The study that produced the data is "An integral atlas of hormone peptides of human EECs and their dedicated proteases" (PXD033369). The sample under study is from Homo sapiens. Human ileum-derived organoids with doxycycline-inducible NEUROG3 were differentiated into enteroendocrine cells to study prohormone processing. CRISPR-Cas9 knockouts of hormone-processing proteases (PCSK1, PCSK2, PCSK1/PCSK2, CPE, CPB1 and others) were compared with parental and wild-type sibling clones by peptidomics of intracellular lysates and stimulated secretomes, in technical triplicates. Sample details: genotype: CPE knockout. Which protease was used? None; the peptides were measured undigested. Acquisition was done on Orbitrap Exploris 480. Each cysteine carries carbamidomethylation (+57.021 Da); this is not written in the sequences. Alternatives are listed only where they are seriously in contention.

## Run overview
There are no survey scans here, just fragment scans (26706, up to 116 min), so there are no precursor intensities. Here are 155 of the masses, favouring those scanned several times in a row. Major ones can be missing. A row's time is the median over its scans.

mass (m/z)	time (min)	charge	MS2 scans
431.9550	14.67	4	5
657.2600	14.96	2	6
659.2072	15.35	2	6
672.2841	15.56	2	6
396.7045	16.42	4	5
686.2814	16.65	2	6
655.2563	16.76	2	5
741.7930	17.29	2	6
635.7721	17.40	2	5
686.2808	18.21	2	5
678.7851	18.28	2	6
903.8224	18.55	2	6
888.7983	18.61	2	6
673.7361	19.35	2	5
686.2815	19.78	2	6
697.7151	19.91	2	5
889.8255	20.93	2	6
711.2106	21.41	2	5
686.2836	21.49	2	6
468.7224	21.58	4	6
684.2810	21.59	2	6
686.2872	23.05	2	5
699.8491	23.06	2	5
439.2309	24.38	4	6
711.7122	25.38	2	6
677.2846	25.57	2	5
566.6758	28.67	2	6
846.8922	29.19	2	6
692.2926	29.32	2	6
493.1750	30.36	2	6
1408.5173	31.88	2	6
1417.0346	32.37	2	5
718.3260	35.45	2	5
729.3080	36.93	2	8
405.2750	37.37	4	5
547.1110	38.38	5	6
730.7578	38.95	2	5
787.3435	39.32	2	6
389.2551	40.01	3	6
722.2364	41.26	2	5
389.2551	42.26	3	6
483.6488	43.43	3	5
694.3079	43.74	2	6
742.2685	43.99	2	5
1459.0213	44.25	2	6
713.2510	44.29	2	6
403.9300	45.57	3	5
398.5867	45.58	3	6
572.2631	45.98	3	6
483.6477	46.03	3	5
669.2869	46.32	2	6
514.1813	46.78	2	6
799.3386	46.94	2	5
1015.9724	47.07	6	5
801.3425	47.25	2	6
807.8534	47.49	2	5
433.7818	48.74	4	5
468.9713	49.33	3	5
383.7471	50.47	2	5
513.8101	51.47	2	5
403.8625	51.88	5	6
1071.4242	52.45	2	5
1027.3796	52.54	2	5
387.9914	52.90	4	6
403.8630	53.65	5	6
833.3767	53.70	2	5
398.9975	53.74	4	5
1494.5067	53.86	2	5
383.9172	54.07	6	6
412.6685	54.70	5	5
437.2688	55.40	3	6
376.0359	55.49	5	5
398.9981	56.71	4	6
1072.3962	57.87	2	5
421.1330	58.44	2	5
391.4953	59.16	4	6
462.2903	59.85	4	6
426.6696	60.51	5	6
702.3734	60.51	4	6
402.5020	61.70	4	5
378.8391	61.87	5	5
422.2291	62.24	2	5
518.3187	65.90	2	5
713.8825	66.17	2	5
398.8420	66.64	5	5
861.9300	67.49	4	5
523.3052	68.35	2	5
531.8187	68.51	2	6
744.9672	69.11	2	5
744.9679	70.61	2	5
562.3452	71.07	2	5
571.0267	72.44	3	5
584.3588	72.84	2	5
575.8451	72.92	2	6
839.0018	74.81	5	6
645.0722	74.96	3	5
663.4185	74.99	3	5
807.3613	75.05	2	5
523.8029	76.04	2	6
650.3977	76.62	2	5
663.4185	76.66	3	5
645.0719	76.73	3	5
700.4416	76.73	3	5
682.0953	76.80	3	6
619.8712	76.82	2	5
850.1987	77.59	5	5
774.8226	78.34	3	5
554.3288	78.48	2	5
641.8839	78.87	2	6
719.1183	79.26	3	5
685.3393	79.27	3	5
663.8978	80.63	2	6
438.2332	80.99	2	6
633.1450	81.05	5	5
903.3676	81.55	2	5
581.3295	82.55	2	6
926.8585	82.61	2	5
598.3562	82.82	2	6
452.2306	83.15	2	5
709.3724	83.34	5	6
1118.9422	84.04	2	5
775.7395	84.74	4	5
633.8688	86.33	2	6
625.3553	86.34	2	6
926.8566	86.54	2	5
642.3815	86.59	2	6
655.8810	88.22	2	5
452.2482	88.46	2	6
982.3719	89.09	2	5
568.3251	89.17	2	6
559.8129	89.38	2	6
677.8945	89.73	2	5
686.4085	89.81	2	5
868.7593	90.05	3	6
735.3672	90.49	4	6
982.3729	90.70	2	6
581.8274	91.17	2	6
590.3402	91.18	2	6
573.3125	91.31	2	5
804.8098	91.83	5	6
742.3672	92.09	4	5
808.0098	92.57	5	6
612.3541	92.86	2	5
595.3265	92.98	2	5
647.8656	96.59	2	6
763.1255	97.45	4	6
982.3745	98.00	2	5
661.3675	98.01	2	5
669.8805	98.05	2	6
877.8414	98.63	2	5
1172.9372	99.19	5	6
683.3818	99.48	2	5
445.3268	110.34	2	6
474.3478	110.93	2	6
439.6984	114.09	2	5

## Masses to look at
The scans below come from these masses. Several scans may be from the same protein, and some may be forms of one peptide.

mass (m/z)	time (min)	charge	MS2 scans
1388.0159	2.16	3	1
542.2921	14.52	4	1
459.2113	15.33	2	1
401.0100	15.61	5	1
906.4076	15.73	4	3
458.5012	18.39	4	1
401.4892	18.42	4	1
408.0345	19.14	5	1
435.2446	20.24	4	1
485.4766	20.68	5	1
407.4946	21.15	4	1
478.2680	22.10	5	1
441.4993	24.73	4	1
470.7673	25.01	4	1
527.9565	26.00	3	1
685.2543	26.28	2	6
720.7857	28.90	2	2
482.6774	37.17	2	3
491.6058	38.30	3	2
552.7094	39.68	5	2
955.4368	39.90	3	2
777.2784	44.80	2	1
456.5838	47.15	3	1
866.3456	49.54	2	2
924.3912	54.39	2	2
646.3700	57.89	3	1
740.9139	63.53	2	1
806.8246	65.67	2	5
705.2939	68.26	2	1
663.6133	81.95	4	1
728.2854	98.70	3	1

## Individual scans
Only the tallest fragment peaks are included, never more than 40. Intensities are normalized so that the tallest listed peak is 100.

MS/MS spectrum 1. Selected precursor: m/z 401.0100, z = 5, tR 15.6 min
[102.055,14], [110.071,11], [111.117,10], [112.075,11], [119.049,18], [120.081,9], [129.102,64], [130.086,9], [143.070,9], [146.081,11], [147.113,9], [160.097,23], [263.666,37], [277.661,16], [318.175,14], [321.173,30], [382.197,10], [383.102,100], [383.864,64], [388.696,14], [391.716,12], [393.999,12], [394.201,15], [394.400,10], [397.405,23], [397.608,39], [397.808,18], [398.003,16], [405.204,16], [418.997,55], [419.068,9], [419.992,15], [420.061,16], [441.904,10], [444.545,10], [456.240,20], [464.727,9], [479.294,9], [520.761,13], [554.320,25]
Assignment: LRFHVEEEGKGKDASGNK - 90%
Annotation: 147.113 -> y1 +K; 318.175 -> y3 +GN; 405.204 -> y4 +S; 388.696 -> y8^2+; 321.173 -> y10^3+ +GK; 554.320 -> b4; 277.661 -> b4^2+; 391.716 -> b6^2+ +VE; 456.240 -> b7^2+ +E; 520.761 -> b8^2+ +E; 129.102 -> y1-18; 130.086 -> y1-17; 397.405 -> precursor-18^5+; 397.608 -> precursor-17^5+; 102.055 -> imm E; 110.071 -> imm H; 120.081 -> imm F; 397.808 -> precursor-17^5+ isotope

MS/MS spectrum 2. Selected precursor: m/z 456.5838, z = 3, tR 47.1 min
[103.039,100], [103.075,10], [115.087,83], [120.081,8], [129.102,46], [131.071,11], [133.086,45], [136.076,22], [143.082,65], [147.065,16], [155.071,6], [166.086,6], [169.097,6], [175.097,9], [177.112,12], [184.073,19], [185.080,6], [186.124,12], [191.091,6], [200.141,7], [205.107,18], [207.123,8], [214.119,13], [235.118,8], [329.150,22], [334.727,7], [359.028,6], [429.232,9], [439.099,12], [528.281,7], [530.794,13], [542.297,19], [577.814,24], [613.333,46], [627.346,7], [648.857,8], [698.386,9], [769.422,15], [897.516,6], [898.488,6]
Assignment: AAAAGKQELAKYF - 99%
Annotation: 166.086 -> y1 +F; 329.150 -> y2 +Y; 528.281 -> y4 +AK; 542.297 -> y9^2+; 577.814 -> y10^2+ +A; 613.333 -> y11^2+ +A; 648.857 -> y12^2+ +A; 143.082 -> b2 +AA; 214.119 -> b3 +A; 115.087 -> a2; 186.124 -> a3; 200.141 -> int. AK; 120.081 -> imm F; 136.076 -> imm Y

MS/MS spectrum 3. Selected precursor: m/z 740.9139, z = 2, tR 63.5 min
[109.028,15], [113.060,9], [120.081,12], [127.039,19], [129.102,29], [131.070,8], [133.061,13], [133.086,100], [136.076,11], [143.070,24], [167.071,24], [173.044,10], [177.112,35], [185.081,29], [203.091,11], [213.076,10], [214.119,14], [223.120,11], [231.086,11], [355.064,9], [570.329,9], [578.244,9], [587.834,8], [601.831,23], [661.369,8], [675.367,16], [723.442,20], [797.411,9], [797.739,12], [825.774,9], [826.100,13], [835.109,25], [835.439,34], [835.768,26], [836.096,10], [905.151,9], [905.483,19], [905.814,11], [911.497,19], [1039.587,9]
Assignment: AAAAGKQELAKYFL - 90%
Annotation: 570.329 -> y4; 214.119 -> b3 +AAA; 911.497 -> b10; 1039.587 -> b11 +K; 601.831 -> b12^2+ +Y; 675.367 -> b13^2+ +F; 120.081 -> imm F; 136.076 -> imm Y

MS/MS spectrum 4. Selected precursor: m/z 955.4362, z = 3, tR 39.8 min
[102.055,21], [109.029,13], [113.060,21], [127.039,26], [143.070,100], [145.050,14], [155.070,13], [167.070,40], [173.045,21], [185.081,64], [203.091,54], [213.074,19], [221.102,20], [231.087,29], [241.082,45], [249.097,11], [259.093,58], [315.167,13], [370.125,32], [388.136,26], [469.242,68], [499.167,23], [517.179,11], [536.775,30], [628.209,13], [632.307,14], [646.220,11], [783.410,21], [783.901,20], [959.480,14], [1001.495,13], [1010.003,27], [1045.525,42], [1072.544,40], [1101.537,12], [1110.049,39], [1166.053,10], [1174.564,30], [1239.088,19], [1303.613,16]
Assignment: unassigned

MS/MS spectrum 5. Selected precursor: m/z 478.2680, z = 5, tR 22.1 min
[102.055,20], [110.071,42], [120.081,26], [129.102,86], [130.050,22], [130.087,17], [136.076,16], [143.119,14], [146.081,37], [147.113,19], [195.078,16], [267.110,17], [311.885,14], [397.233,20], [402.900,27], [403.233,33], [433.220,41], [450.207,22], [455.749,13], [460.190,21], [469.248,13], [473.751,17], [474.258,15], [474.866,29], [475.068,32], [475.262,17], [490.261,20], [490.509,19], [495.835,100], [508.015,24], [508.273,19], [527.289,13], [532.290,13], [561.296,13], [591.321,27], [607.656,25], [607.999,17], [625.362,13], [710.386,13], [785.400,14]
Assignment: [Gln->pyro-Glu]-QRTQKKAEVEGKDLPEHAVLK - 60%
Annotation: 147.113 -> y1 +K; 397.233 -> y7^2+; 402.900 -> y11^3+; 591.321 -> b10^2+; 532.290 -> b14^3+; 607.656 -> b16^3+ +PE; 129.102 -> y1-18; 130.087 -> y1-17; 474.866 -> precursor-17^5+; 102.055 -> imm E; 110.071 -> imm H; 403.233 -> y11^3+ isotope; 475.068 -> precursor-17^5+ isotope

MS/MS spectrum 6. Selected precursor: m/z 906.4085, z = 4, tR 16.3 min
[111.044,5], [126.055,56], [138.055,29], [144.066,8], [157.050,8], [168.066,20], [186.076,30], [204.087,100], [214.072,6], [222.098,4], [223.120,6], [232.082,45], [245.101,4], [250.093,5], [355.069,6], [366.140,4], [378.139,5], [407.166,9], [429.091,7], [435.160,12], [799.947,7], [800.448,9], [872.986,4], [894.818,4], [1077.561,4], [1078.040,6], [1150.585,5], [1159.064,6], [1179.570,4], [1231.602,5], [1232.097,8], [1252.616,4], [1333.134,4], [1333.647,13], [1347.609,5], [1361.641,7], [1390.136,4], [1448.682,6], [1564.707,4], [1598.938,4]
Assignment: unidentified

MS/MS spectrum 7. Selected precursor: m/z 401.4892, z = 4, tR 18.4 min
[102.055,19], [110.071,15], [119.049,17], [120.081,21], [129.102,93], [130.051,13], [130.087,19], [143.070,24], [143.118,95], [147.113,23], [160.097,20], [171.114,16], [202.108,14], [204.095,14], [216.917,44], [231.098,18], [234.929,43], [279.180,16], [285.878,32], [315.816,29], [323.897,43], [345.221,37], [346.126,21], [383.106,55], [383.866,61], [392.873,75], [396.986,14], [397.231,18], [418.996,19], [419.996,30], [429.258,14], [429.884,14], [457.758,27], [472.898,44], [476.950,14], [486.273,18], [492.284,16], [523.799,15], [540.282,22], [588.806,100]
Assignment: RSGKKLEDGPKFLK - 90%
Annotation: 147.113 -> y1 +K; 345.221 -> y6^2+; 523.799 -> y9^2+ +LED; 429.258 -> b4; 279.180 -> b5^2+ +K; 457.758 -> b8^2+ +LED; 486.273 -> b9^2+ +G; 129.102 -> y1-18; 130.087 -> y1-17; 396.986 -> precursor-18^4+; 397.231 -> precursor-17^4+; 102.055 -> imm E; 120.081 -> imm F

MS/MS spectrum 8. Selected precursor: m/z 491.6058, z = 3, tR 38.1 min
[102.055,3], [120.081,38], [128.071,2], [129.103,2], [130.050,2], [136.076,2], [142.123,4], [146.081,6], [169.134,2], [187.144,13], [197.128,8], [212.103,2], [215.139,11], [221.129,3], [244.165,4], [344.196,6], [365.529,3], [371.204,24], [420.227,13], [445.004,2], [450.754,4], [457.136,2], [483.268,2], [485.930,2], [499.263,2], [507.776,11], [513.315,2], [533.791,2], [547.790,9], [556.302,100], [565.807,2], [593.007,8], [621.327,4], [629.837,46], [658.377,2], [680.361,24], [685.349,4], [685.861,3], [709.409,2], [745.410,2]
Assignment: LTFPNSSPGLRRQ - 90%
Annotation: 450.754 -> y8^2+; 507.776 -> y9^2+ +N; 556.302 -> y10^2+ +P; 371.204 -> y10^3+; 629.837 -> y11^2+ +F; 420.227 -> y11^3+; 680.361 -> y12^2+ +T; 215.139 -> b2 +LT; 130.050 -> y1-17; 709.409 -> y6-17; 499.263 -> y9-17^2+; 547.790 -> y10-17^2+; 621.327 -> y11-17^2+; 197.128 -> b2-18; 344.196 -> b3-18; 187.144 -> a2; 485.930 -> precursor-17^3+; 212.103 -> int. PN; 120.081 -> imm F

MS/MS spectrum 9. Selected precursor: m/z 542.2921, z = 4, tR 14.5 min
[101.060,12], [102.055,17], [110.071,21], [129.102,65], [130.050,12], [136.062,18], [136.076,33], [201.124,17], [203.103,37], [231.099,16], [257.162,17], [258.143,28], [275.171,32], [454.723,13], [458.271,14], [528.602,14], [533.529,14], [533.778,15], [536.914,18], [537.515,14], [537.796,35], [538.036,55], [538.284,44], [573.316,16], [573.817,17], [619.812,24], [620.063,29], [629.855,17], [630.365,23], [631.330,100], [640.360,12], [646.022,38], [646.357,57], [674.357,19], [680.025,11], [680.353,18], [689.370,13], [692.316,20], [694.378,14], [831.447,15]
Assignment: TEKEKYEITEQRKIDQK - 90%
Annotation: 275.171 -> y2 +QK; 458.271 -> y7^2+; 573.316 -> y9^2+ +TE; 629.855 -> y10^2+ +I; 694.378 -> y11^2+ +E; 646.022 -> y15^3+; 231.099 -> b2 +TE; 454.723 -> b7^2+; 631.330 -> b15^3+; 129.102 -> y1-18; 257.162 -> y2-18; 258.143 -> y2-17; 831.447 -> y13-17^2+; 203.103 -> a2; 538.036 -> precursor-17^4+; 102.055 -> imm E; 136.076 -> imm Y; 538.284 -> precursor-17^4+ isotope; 573.817 -> y9^2+ isotope; 646.357 -> y15^3+ isotope

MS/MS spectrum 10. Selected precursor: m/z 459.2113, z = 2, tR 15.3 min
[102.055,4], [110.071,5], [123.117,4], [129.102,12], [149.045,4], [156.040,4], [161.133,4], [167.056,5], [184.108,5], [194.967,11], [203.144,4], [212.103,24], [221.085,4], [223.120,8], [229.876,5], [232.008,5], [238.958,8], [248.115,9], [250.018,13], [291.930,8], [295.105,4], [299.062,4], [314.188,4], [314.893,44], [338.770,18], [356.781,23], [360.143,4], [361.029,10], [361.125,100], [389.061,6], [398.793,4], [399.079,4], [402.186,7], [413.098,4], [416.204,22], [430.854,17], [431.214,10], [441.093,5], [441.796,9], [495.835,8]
Assignment: not identified

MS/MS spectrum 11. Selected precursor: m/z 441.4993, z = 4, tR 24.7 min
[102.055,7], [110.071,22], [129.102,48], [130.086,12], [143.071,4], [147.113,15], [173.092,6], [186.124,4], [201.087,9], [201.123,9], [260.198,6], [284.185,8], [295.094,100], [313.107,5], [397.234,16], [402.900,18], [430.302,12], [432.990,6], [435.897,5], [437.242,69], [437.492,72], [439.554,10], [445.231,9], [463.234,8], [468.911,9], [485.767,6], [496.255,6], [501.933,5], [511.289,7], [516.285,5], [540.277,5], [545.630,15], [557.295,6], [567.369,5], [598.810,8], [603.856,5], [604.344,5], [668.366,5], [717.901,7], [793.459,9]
Assignment: KAEVEGKDLPEHAVLK - 99%
Annotation: 147.113 -> y1 +K; 260.198 -> y2 +L; 430.302 -> y4 +AV; 567.369 -> y5 +H; 284.185 -> y5^2+; 793.459 -> y7 +PE; 397.234 -> y7^2+; 511.289 -> y9^2+ +DL; 402.900 -> y11^3+ +GK; 668.366 -> y12^2+ +E; 717.901 -> y13^2+ +V; 545.630 -> y15^3+ +AE; 557.295 -> b5; 485.767 -> b9^2+; 598.810 -> b11^2+ +PE; 445.231 -> b12^3+ +H; 468.911 -> b13^3+ +A; 501.933 -> b14^3+ +V; 129.102 -> y1-18; 130.086 -> y1-17; 437.242 -> precursor-17^4+; 173.092 -> int. AE-28; 186.124 -> int. GK; 201.087 -> int. AE; 102.055 -> imm E; 110.071 -> imm H; 437.492 -> precursor-17^4+ isotope

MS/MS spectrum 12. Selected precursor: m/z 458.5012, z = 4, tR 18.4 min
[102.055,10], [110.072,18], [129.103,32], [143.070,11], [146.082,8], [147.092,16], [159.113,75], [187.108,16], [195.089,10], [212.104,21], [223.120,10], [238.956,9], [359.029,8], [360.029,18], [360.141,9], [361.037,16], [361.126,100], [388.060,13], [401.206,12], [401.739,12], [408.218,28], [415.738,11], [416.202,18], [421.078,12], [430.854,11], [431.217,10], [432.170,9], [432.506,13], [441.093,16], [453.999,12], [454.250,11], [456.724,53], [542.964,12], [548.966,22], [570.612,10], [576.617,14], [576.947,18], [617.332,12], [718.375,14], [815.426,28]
Assignment: SVGHHLGKSIPTDNQIK - 90%
Annotation: 617.332 -> y5; 718.375 -> y6 +T; 815.426 -> y7 +P; 408.218 -> y7^2+; 548.966 -> y15^3+; 187.108 -> b2 +SV; 129.103 -> y1-18; 159.113 -> a2; 453.999 -> precursor-18^4+; 454.250 -> precursor-17^4+; 431.217 -> int. VGHH; 110.072 -> imm H

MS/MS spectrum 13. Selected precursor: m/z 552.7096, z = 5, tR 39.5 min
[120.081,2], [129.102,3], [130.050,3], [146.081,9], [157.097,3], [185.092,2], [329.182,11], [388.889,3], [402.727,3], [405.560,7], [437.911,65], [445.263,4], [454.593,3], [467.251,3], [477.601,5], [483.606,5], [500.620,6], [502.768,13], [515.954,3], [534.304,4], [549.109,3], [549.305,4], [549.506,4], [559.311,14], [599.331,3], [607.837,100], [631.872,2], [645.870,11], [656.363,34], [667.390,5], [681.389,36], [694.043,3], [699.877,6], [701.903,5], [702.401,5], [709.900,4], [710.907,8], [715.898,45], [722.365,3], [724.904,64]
Assignment: RSRSRSRSRSKSRSVSRSPVPEKS - 35%
Annotation: 559.311 -> y5; 656.363 -> y6 +P; 534.304 -> y10-18^2+; 699.877 -> y13-17^2+; 549.109 -> precursor-18^5+; 549.305 -> precursor-17^5+; 549.506 -> precursor-17^5+ isotope

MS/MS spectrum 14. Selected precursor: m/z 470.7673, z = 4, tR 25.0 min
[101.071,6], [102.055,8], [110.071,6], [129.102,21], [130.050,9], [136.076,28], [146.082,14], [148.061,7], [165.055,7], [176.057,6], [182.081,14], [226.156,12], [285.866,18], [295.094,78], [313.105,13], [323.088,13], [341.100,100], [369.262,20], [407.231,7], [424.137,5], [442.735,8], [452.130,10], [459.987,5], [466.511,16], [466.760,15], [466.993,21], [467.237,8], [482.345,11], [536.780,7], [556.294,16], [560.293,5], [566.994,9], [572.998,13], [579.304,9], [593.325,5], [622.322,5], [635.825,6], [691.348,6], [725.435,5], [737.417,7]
Assignment: RLVIQDKNKYNTPKY - 99%
Annotation: 182.081 -> y1 +Y; 407.231 -> y3 +PK; 622.322 -> y5 +NT; 635.825 -> y10^2+; 369.262 -> b3 +RLV; 482.345 -> b4 +I; 725.435 -> b6 +QD; 737.417 -> b12^2+; 566.994 -> b14^3+ +PK; 691.348 -> y11-17^2+; 466.511 -> precursor-17^4+; 101.071 -> imm Q; 136.076 -> imm Y; 466.760 -> precursor-17^4+ isotope

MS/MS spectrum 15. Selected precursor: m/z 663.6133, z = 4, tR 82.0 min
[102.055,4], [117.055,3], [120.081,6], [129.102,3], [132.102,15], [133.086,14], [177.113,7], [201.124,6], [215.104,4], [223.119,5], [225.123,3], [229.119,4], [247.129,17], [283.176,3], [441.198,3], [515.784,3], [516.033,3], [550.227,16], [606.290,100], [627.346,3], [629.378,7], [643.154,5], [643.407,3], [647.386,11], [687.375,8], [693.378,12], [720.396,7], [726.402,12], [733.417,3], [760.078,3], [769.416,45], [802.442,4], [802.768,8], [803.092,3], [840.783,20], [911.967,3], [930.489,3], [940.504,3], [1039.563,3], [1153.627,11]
Assignment: [Acetyl]-SILKIHAREIFDSRGNPTVEVDL - 90%
Annotation: 132.102 -> y1 +L; 247.129 -> y2 +D; 733.417 -> b12^2+; 940.504 -> b16^2+; 627.346 -> b16^3+; 1039.563 -> b18^2+ +PT; 693.378 -> b18^3+; 726.402 -> b19^3+ +V; 1153.627 -> b20^2+ +E; 769.416 -> b20^3+; 802.442 -> b21^3+ +V; 840.783 -> b22^3+ +D; 229.119 -> y2-18; 225.123 -> b2-18; 102.055 -> a1; 201.124 -> int. TV; 215.104 -> int. VD; 120.081 -> imm F

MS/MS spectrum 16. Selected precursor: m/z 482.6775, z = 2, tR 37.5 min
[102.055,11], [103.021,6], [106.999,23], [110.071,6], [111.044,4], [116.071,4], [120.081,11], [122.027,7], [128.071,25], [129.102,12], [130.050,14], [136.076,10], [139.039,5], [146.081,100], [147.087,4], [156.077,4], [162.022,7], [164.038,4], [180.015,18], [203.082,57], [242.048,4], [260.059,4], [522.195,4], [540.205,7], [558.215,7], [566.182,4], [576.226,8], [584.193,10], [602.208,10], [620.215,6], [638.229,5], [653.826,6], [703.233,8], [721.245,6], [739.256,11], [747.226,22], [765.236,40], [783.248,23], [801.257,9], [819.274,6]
Assignment: none found

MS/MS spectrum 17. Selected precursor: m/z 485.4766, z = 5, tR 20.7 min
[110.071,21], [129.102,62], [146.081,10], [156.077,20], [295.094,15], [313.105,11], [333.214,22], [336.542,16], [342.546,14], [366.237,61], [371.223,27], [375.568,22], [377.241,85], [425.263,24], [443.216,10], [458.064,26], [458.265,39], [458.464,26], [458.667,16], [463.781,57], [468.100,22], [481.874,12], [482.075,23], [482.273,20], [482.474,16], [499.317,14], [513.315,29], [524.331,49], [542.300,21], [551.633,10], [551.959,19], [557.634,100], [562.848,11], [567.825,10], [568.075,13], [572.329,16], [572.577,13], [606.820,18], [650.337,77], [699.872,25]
Assignment: TRRIVDGKVVSETNDTKVLRH - 99%
Annotation: 156.077 -> y1 +H; 425.263 -> y3 +LR; 524.331 -> y4 +V; 377.241 -> y6^2+ +TK; 542.300 -> y9^2+ +TND; 606.820 -> y10^2+ +E; 650.337 -> y11^2+ +S; 699.872 -> y12^2+ +V; 371.223 -> b6^2+; 463.781 -> b8^2+ +GK; 513.315 -> b9^2+ +V; 342.546 -> b9^3+; 562.848 -> b10^2+ +V; 375.568 -> b10^3+; 557.634 -> b15^3+; 481.874 -> precursor-18^5+; 482.075 -> precursor-17^5+; 110.071 -> imm H; 482.273 -> precursor-17^5+ isotope; 482.474 -> precursor-17^5+ 2nd isotope

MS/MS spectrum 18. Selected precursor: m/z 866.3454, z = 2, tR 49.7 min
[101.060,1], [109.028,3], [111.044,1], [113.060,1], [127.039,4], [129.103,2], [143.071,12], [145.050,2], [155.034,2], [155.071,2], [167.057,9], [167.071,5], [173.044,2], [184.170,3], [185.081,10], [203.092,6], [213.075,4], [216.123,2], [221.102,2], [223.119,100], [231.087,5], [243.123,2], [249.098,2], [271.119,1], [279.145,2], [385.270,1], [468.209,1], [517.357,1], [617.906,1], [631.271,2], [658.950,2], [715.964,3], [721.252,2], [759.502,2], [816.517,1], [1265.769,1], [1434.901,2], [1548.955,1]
Assignment: unidentified

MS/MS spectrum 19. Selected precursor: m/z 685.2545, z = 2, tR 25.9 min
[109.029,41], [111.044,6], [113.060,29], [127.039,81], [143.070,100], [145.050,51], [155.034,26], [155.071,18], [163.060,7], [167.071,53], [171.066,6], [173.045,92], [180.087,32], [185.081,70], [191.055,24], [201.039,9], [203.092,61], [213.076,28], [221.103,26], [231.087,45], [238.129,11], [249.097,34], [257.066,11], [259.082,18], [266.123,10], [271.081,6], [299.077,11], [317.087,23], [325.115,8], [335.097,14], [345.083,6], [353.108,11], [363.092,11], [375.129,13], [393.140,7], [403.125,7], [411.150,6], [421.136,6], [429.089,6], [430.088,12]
Assignment: unknown

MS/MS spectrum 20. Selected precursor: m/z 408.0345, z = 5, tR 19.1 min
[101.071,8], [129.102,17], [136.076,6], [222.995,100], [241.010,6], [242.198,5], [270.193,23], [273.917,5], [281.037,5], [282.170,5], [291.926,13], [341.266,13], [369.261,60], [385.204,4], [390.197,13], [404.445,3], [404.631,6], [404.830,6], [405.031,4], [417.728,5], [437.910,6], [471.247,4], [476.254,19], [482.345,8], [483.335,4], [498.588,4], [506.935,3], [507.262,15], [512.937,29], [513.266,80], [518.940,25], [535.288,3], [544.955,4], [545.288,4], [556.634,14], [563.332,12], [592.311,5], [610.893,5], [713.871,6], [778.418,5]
Compared with scan 14, the neutral mass is about 156.10 Da heavier. Shared peaks include that scan's b3 and b4. Moved by the same mass, divided by the ion's charge: that scan's y3 to 563.332 (y4 here), y5 to 778.418 (y6 here), y10^2+ to 713.871 (y11^2+ here).
Assignment: RLVIQDKNKYNTPKYR - 99%
Annotation: 563.332 -> y4; 282.170 -> y4^2+; 778.418 -> y6 +NT; 471.247 -> y7^2+ +Y; 535.288 -> y8^2+ +K; 592.311 -> y9^2+ +N; 437.910 -> y10^3+ +K; 713.871 -> y11^2+ +D; 476.254 -> y11^3+; 518.940 -> y12^3+ +Q; 556.634 -> y13^3+ +I; 270.193 -> b2 +RL; 369.261 -> b3 +V; 482.345 -> b4 +I; 242.198 -> a2; 341.266 -> a3; 404.631 -> precursor-17^5+; 101.071 -> imm Q; 136.076 -> imm Y; 404.830 -> precursor-17^5+ isotope; 405.031 -> precursor-17^5+ 2nd isotope

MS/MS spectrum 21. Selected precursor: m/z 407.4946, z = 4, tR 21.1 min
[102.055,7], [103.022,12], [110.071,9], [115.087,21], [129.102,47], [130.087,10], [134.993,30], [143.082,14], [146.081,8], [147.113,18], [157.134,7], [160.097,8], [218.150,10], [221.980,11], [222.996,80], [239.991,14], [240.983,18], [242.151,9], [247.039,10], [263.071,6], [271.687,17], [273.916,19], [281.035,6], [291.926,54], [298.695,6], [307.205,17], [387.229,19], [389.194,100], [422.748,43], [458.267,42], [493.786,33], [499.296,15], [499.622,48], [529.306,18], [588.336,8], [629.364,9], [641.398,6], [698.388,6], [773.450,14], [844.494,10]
Assignment: LQKSLAAAAGKQELAK - 99%
Annotation: 147.113 -> y1 +K; 218.150 -> y2 +A; 588.336 -> y5 +QEL; 773.450 -> y7 +GK; 387.229 -> y7^2+; 844.494 -> y8 +A; 422.748 -> y8^2+; 458.267 -> y9^2+ +A; 493.786 -> y10^2+ +A; 529.306 -> y11^2+ +A; 629.364 -> y13^2+ +SL; 242.151 -> b2 +LQ; 641.398 -> b6; 129.102 -> y1-18; 130.087 -> y1-17; 102.055 -> imm E

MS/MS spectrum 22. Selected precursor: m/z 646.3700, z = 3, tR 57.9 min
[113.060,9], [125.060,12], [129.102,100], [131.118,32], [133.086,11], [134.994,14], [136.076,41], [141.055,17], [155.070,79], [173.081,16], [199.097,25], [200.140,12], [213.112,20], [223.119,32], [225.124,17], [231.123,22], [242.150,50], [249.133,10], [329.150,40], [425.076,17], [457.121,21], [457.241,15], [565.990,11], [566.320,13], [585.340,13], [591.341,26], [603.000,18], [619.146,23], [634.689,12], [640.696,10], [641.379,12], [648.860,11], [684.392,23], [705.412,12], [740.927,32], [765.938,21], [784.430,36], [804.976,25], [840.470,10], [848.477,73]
Compared with scan 21, this peptide measures about 310.14 Da heavier. Recurring here: that scan's b2. Moved by the same mass, divided by the ion's charge: scan 21's y1 to 457.241 (y3 here), y13^2+ to 784.430 (y15^2+ here).
Assignment: LQKSLAAAAGKQELAKYF - 90%
Annotation: 329.150 -> y2 +YF; 457.241 -> y3 +K; 784.430 -> y15^2+; 848.477 -> y16^2+ +K; 565.990 -> y16^3+; 242.150 -> b2 +LQ; 648.860 -> b13^2+; 705.412 -> b14^2+ +L; 740.927 -> b15^2+ +A; 804.976 -> b16^2+ +K; 225.124 -> b2-17; 640.696 -> precursor-17^3+; 136.076 -> imm Y; 566.320 -> y16^3+ isotope

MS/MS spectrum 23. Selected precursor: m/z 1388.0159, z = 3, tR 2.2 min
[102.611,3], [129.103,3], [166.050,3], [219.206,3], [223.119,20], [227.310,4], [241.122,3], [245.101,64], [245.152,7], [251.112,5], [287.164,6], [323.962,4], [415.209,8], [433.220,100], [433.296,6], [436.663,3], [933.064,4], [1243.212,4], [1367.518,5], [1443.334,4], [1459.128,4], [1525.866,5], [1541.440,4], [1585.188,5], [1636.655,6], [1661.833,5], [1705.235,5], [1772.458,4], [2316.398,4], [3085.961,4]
Assignment: no reliable match

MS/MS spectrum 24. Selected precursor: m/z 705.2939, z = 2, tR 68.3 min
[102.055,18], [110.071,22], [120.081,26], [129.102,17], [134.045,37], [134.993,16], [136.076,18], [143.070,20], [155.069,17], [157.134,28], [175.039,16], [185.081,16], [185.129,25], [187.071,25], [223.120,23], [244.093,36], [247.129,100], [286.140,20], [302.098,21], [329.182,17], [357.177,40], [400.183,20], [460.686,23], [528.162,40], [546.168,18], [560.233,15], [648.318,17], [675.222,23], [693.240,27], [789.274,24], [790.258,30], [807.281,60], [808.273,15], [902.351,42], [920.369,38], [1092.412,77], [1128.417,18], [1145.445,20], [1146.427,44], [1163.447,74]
Assignment: EDGEDFNLGDALD - 99%
Annotation: 134.045 -> y1 +D; 247.129 -> y2 +L; 302.098 -> b3 +EDG; 546.168 -> b5 +ED; 693.240 -> b6 +F; 807.281 -> b7 +N; 920.369 -> b8 +L; 1092.412 -> b10 +GD; 1163.447 -> b11 +A; 528.162 -> b5-18; 675.222 -> b6-18; 789.274 -> b7-18; 790.258 -> b7-17; 902.351 -> b8-18; 1145.445 -> b11-18; 1146.427 -> b11-17; 102.055 -> a1; 157.134 -> int. AL-28; 185.129 -> int. AL; 187.071 -> int. GE; 244.093 -> int. GDA; 286.140 -> int. LGD; 357.177 -> int. LGDA; 400.183 -> int. NLGD; 120.081 -> imm F

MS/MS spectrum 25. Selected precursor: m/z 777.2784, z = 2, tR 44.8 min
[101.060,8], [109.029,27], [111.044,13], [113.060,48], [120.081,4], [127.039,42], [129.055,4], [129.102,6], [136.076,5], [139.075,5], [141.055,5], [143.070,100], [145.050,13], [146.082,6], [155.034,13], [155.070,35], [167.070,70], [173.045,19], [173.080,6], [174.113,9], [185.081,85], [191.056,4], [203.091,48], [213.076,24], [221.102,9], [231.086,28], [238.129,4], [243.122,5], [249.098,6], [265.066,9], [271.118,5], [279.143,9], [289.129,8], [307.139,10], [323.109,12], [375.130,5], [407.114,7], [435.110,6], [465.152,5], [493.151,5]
Assignment: not identified

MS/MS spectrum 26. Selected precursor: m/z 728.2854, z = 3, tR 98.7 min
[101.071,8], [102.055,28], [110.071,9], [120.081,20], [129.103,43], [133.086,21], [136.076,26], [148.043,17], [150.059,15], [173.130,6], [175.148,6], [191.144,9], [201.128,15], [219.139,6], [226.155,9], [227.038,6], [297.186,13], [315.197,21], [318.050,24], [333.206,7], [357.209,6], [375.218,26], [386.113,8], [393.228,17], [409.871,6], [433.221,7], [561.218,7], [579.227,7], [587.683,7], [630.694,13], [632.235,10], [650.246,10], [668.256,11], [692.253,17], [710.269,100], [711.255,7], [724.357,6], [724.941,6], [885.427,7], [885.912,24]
Assignment: not identified

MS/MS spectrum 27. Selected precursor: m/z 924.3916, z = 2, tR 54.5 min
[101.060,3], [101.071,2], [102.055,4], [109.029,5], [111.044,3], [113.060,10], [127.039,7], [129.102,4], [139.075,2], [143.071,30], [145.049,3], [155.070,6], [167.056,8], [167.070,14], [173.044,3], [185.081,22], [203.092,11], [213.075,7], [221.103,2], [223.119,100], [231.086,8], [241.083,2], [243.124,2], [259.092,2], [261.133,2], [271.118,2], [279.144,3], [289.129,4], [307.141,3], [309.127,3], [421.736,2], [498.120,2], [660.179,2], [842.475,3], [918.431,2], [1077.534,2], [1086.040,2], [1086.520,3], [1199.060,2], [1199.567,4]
Assignment: no reliable match

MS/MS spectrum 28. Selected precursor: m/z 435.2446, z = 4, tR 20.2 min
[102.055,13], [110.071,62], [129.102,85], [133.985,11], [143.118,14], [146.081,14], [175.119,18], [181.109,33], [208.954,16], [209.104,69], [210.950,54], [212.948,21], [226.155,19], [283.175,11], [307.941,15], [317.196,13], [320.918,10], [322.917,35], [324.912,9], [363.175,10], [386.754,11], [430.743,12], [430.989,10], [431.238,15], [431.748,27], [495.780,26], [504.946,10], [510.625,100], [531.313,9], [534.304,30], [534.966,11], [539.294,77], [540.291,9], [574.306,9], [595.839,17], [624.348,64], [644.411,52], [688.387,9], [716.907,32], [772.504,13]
Assignment: HAPGKGLSQSALPYRR - 99%
Annotation: 175.119 -> y1 +R; 431.748 -> y7^2+; 495.780 -> y8^2+ +Q; 539.294 -> y9^2+ +S; 595.839 -> y10^2+ +L; 624.348 -> y11^2+ +G; 688.387 -> y12^2+ +K; 716.907 -> y13^2+ +G; 510.625 -> y14^3+ +P; 534.304 -> y15^3+ +A; 209.104 -> b2 +HA; 363.175 -> b4 +PG; 181.109 -> a2; 430.743 -> precursor-18^4+; 430.989 -> precursor-17^4+; 283.175 -> int. PGK; 110.071 -> imm H; 431.238 -> precursor-17^4+ isotope

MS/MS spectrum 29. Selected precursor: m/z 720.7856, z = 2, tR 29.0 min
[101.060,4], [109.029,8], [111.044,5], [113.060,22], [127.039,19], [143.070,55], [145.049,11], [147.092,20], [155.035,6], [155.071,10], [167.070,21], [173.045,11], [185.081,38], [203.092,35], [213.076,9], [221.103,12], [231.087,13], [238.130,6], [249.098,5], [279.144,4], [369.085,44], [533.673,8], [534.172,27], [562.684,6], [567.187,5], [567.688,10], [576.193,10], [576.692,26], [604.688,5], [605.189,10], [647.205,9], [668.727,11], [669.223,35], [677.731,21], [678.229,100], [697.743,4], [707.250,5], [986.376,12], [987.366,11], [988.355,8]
Assignment: unassigned

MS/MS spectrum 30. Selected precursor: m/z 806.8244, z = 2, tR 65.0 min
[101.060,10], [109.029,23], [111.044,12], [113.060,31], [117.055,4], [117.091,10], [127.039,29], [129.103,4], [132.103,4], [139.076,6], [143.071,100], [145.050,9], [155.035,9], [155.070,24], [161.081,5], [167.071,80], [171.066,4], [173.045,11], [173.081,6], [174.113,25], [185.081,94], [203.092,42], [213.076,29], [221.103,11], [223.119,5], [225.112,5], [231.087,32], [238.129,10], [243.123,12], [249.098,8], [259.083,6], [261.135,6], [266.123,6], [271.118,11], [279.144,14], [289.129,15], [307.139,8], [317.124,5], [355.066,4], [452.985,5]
Assignment: no reliable match

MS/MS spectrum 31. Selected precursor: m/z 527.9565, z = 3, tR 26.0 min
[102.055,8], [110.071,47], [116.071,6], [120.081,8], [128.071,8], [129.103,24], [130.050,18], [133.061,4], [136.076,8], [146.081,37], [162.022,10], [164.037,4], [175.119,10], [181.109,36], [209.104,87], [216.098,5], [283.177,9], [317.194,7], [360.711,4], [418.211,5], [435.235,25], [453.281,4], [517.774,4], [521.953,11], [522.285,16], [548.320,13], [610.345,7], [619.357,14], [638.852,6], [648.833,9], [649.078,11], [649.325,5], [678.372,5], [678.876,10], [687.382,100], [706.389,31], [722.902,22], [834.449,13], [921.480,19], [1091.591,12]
Against scan 28, the neutral mass is about 156.10 Da lighter. Recurring here: scan 28's b2 and y1. Shifted by that mass, divided by the ion's charge: scan 28's y12^2+ to 610.345 (y11^2+ here), y13^2+ to 638.852 (y12^2+ here).
Assignment: HAPGKGLSQSALPYR - 99%
Annotation: 175.119 -> y1 +R; 435.235 -> y3 +PY; 548.320 -> y4 +L; 619.357 -> y5 +A; 706.389 -> y6 +S; 834.449 -> y7 +Q; 921.480 -> y8 +S; 1091.591 -> y10 +GL; 610.345 -> y11^2+ +K; 638.852 -> y12^2+ +G; 687.382 -> y13^2+ +P; 722.902 -> y14^2+ +A; 209.104 -> b2 +HA; 517.774 -> b11^2+; 418.211 -> y3-17; 678.372 -> y13-18^2+; 181.109 -> a2; 521.953 -> precursor-18^3+; 522.285 -> precursor-17^3+; 216.098 -> int. SQ; 283.177 -> int. PGK; 453.281 -> int. PGKGL; 110.071 -> imm H; 136.076 -> imm Y

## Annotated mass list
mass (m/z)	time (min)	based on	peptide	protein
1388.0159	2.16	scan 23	not assigned	-
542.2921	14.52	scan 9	TEKEKYEITEQRKIDQK	RPL6
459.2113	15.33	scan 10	not assigned	-
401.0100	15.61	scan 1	LRFHVEEEGKGKDASGNK	PGK1
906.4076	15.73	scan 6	not assigned	-
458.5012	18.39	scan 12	SVGHHLGKSIPTDNQIK	NQO1
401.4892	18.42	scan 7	RSGKKLEDGPKFLK	EEF1A1 (or a close relative)
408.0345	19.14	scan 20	RLVIQDKNKYNTPKYR	RPL5
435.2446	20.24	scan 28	HAPGKGLSQSALPYRR	RPS13
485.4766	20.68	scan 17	TRRIVDGKVVSETNDTKVLRH	KRT18 (or a close relative)
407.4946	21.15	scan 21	LQKSLAAAAGKQELAK	SST
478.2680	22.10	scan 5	[Gln->pyro-Glu]-QRTQKKAEVEGKDLPEHAVLK (uncertain)	HNRNPU, if the peptide is right
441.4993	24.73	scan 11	KAEVEGKDLPEHAVLK	HNRNPU
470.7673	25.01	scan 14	RLVIQDKNKYNTPKY	RPL5
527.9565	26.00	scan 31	HAPGKGLSQSALPYR	RPS13
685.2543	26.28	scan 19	not assigned	-
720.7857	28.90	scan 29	not assigned	-
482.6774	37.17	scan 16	not assigned	-
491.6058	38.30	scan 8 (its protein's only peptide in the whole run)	LTFPNSSPGLRRQ	CDH1 (rests on one peptide)
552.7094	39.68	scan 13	RSRSRSRSRSKSRSVSRSPVPEKS (only a guess)	-
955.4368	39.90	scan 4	not assigned	-
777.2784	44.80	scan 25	not assigned	-
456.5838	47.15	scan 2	AAAAGKQELAKYF	SST
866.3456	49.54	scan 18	not assigned	-
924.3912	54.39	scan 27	not assigned	-
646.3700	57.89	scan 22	LQKSLAAAAGKQELAKYF	SST
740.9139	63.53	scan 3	AAAAGKQELAKYFL	SST
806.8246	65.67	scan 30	not assigned	-
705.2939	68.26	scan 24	EDGEDFNLGDALD	KRT18 (or a close relative)
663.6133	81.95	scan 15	[Acetyl]-SILKIHAREIFDSRGNPTVEVDL	ENO1
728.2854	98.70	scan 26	not assigned	-

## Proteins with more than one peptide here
- Scans 2, 3, 21 and 22: 4 peptides of Somatostatin (SST, P61278). These scans cover residues 35-53 of its 116 residues.
- Scans 14 and 20: 2 peptides of Large ribosomal subunit protein uL18 (RPL5, P46777). These scans cover residues 35-50 of its 297 residues.
- Scans 17 and 24: 2 peptides of Keratin, type I cytoskeletal 18 (KRT18, P05783). These scans cover residues 385-397 and 410-430 of its 430 residues.
- Scans 28 and 31: 2 peptides of Small ribosomal subunit protein uS15 (RPS13, P62277). These scans cover residues 5-20 of its 151 residues.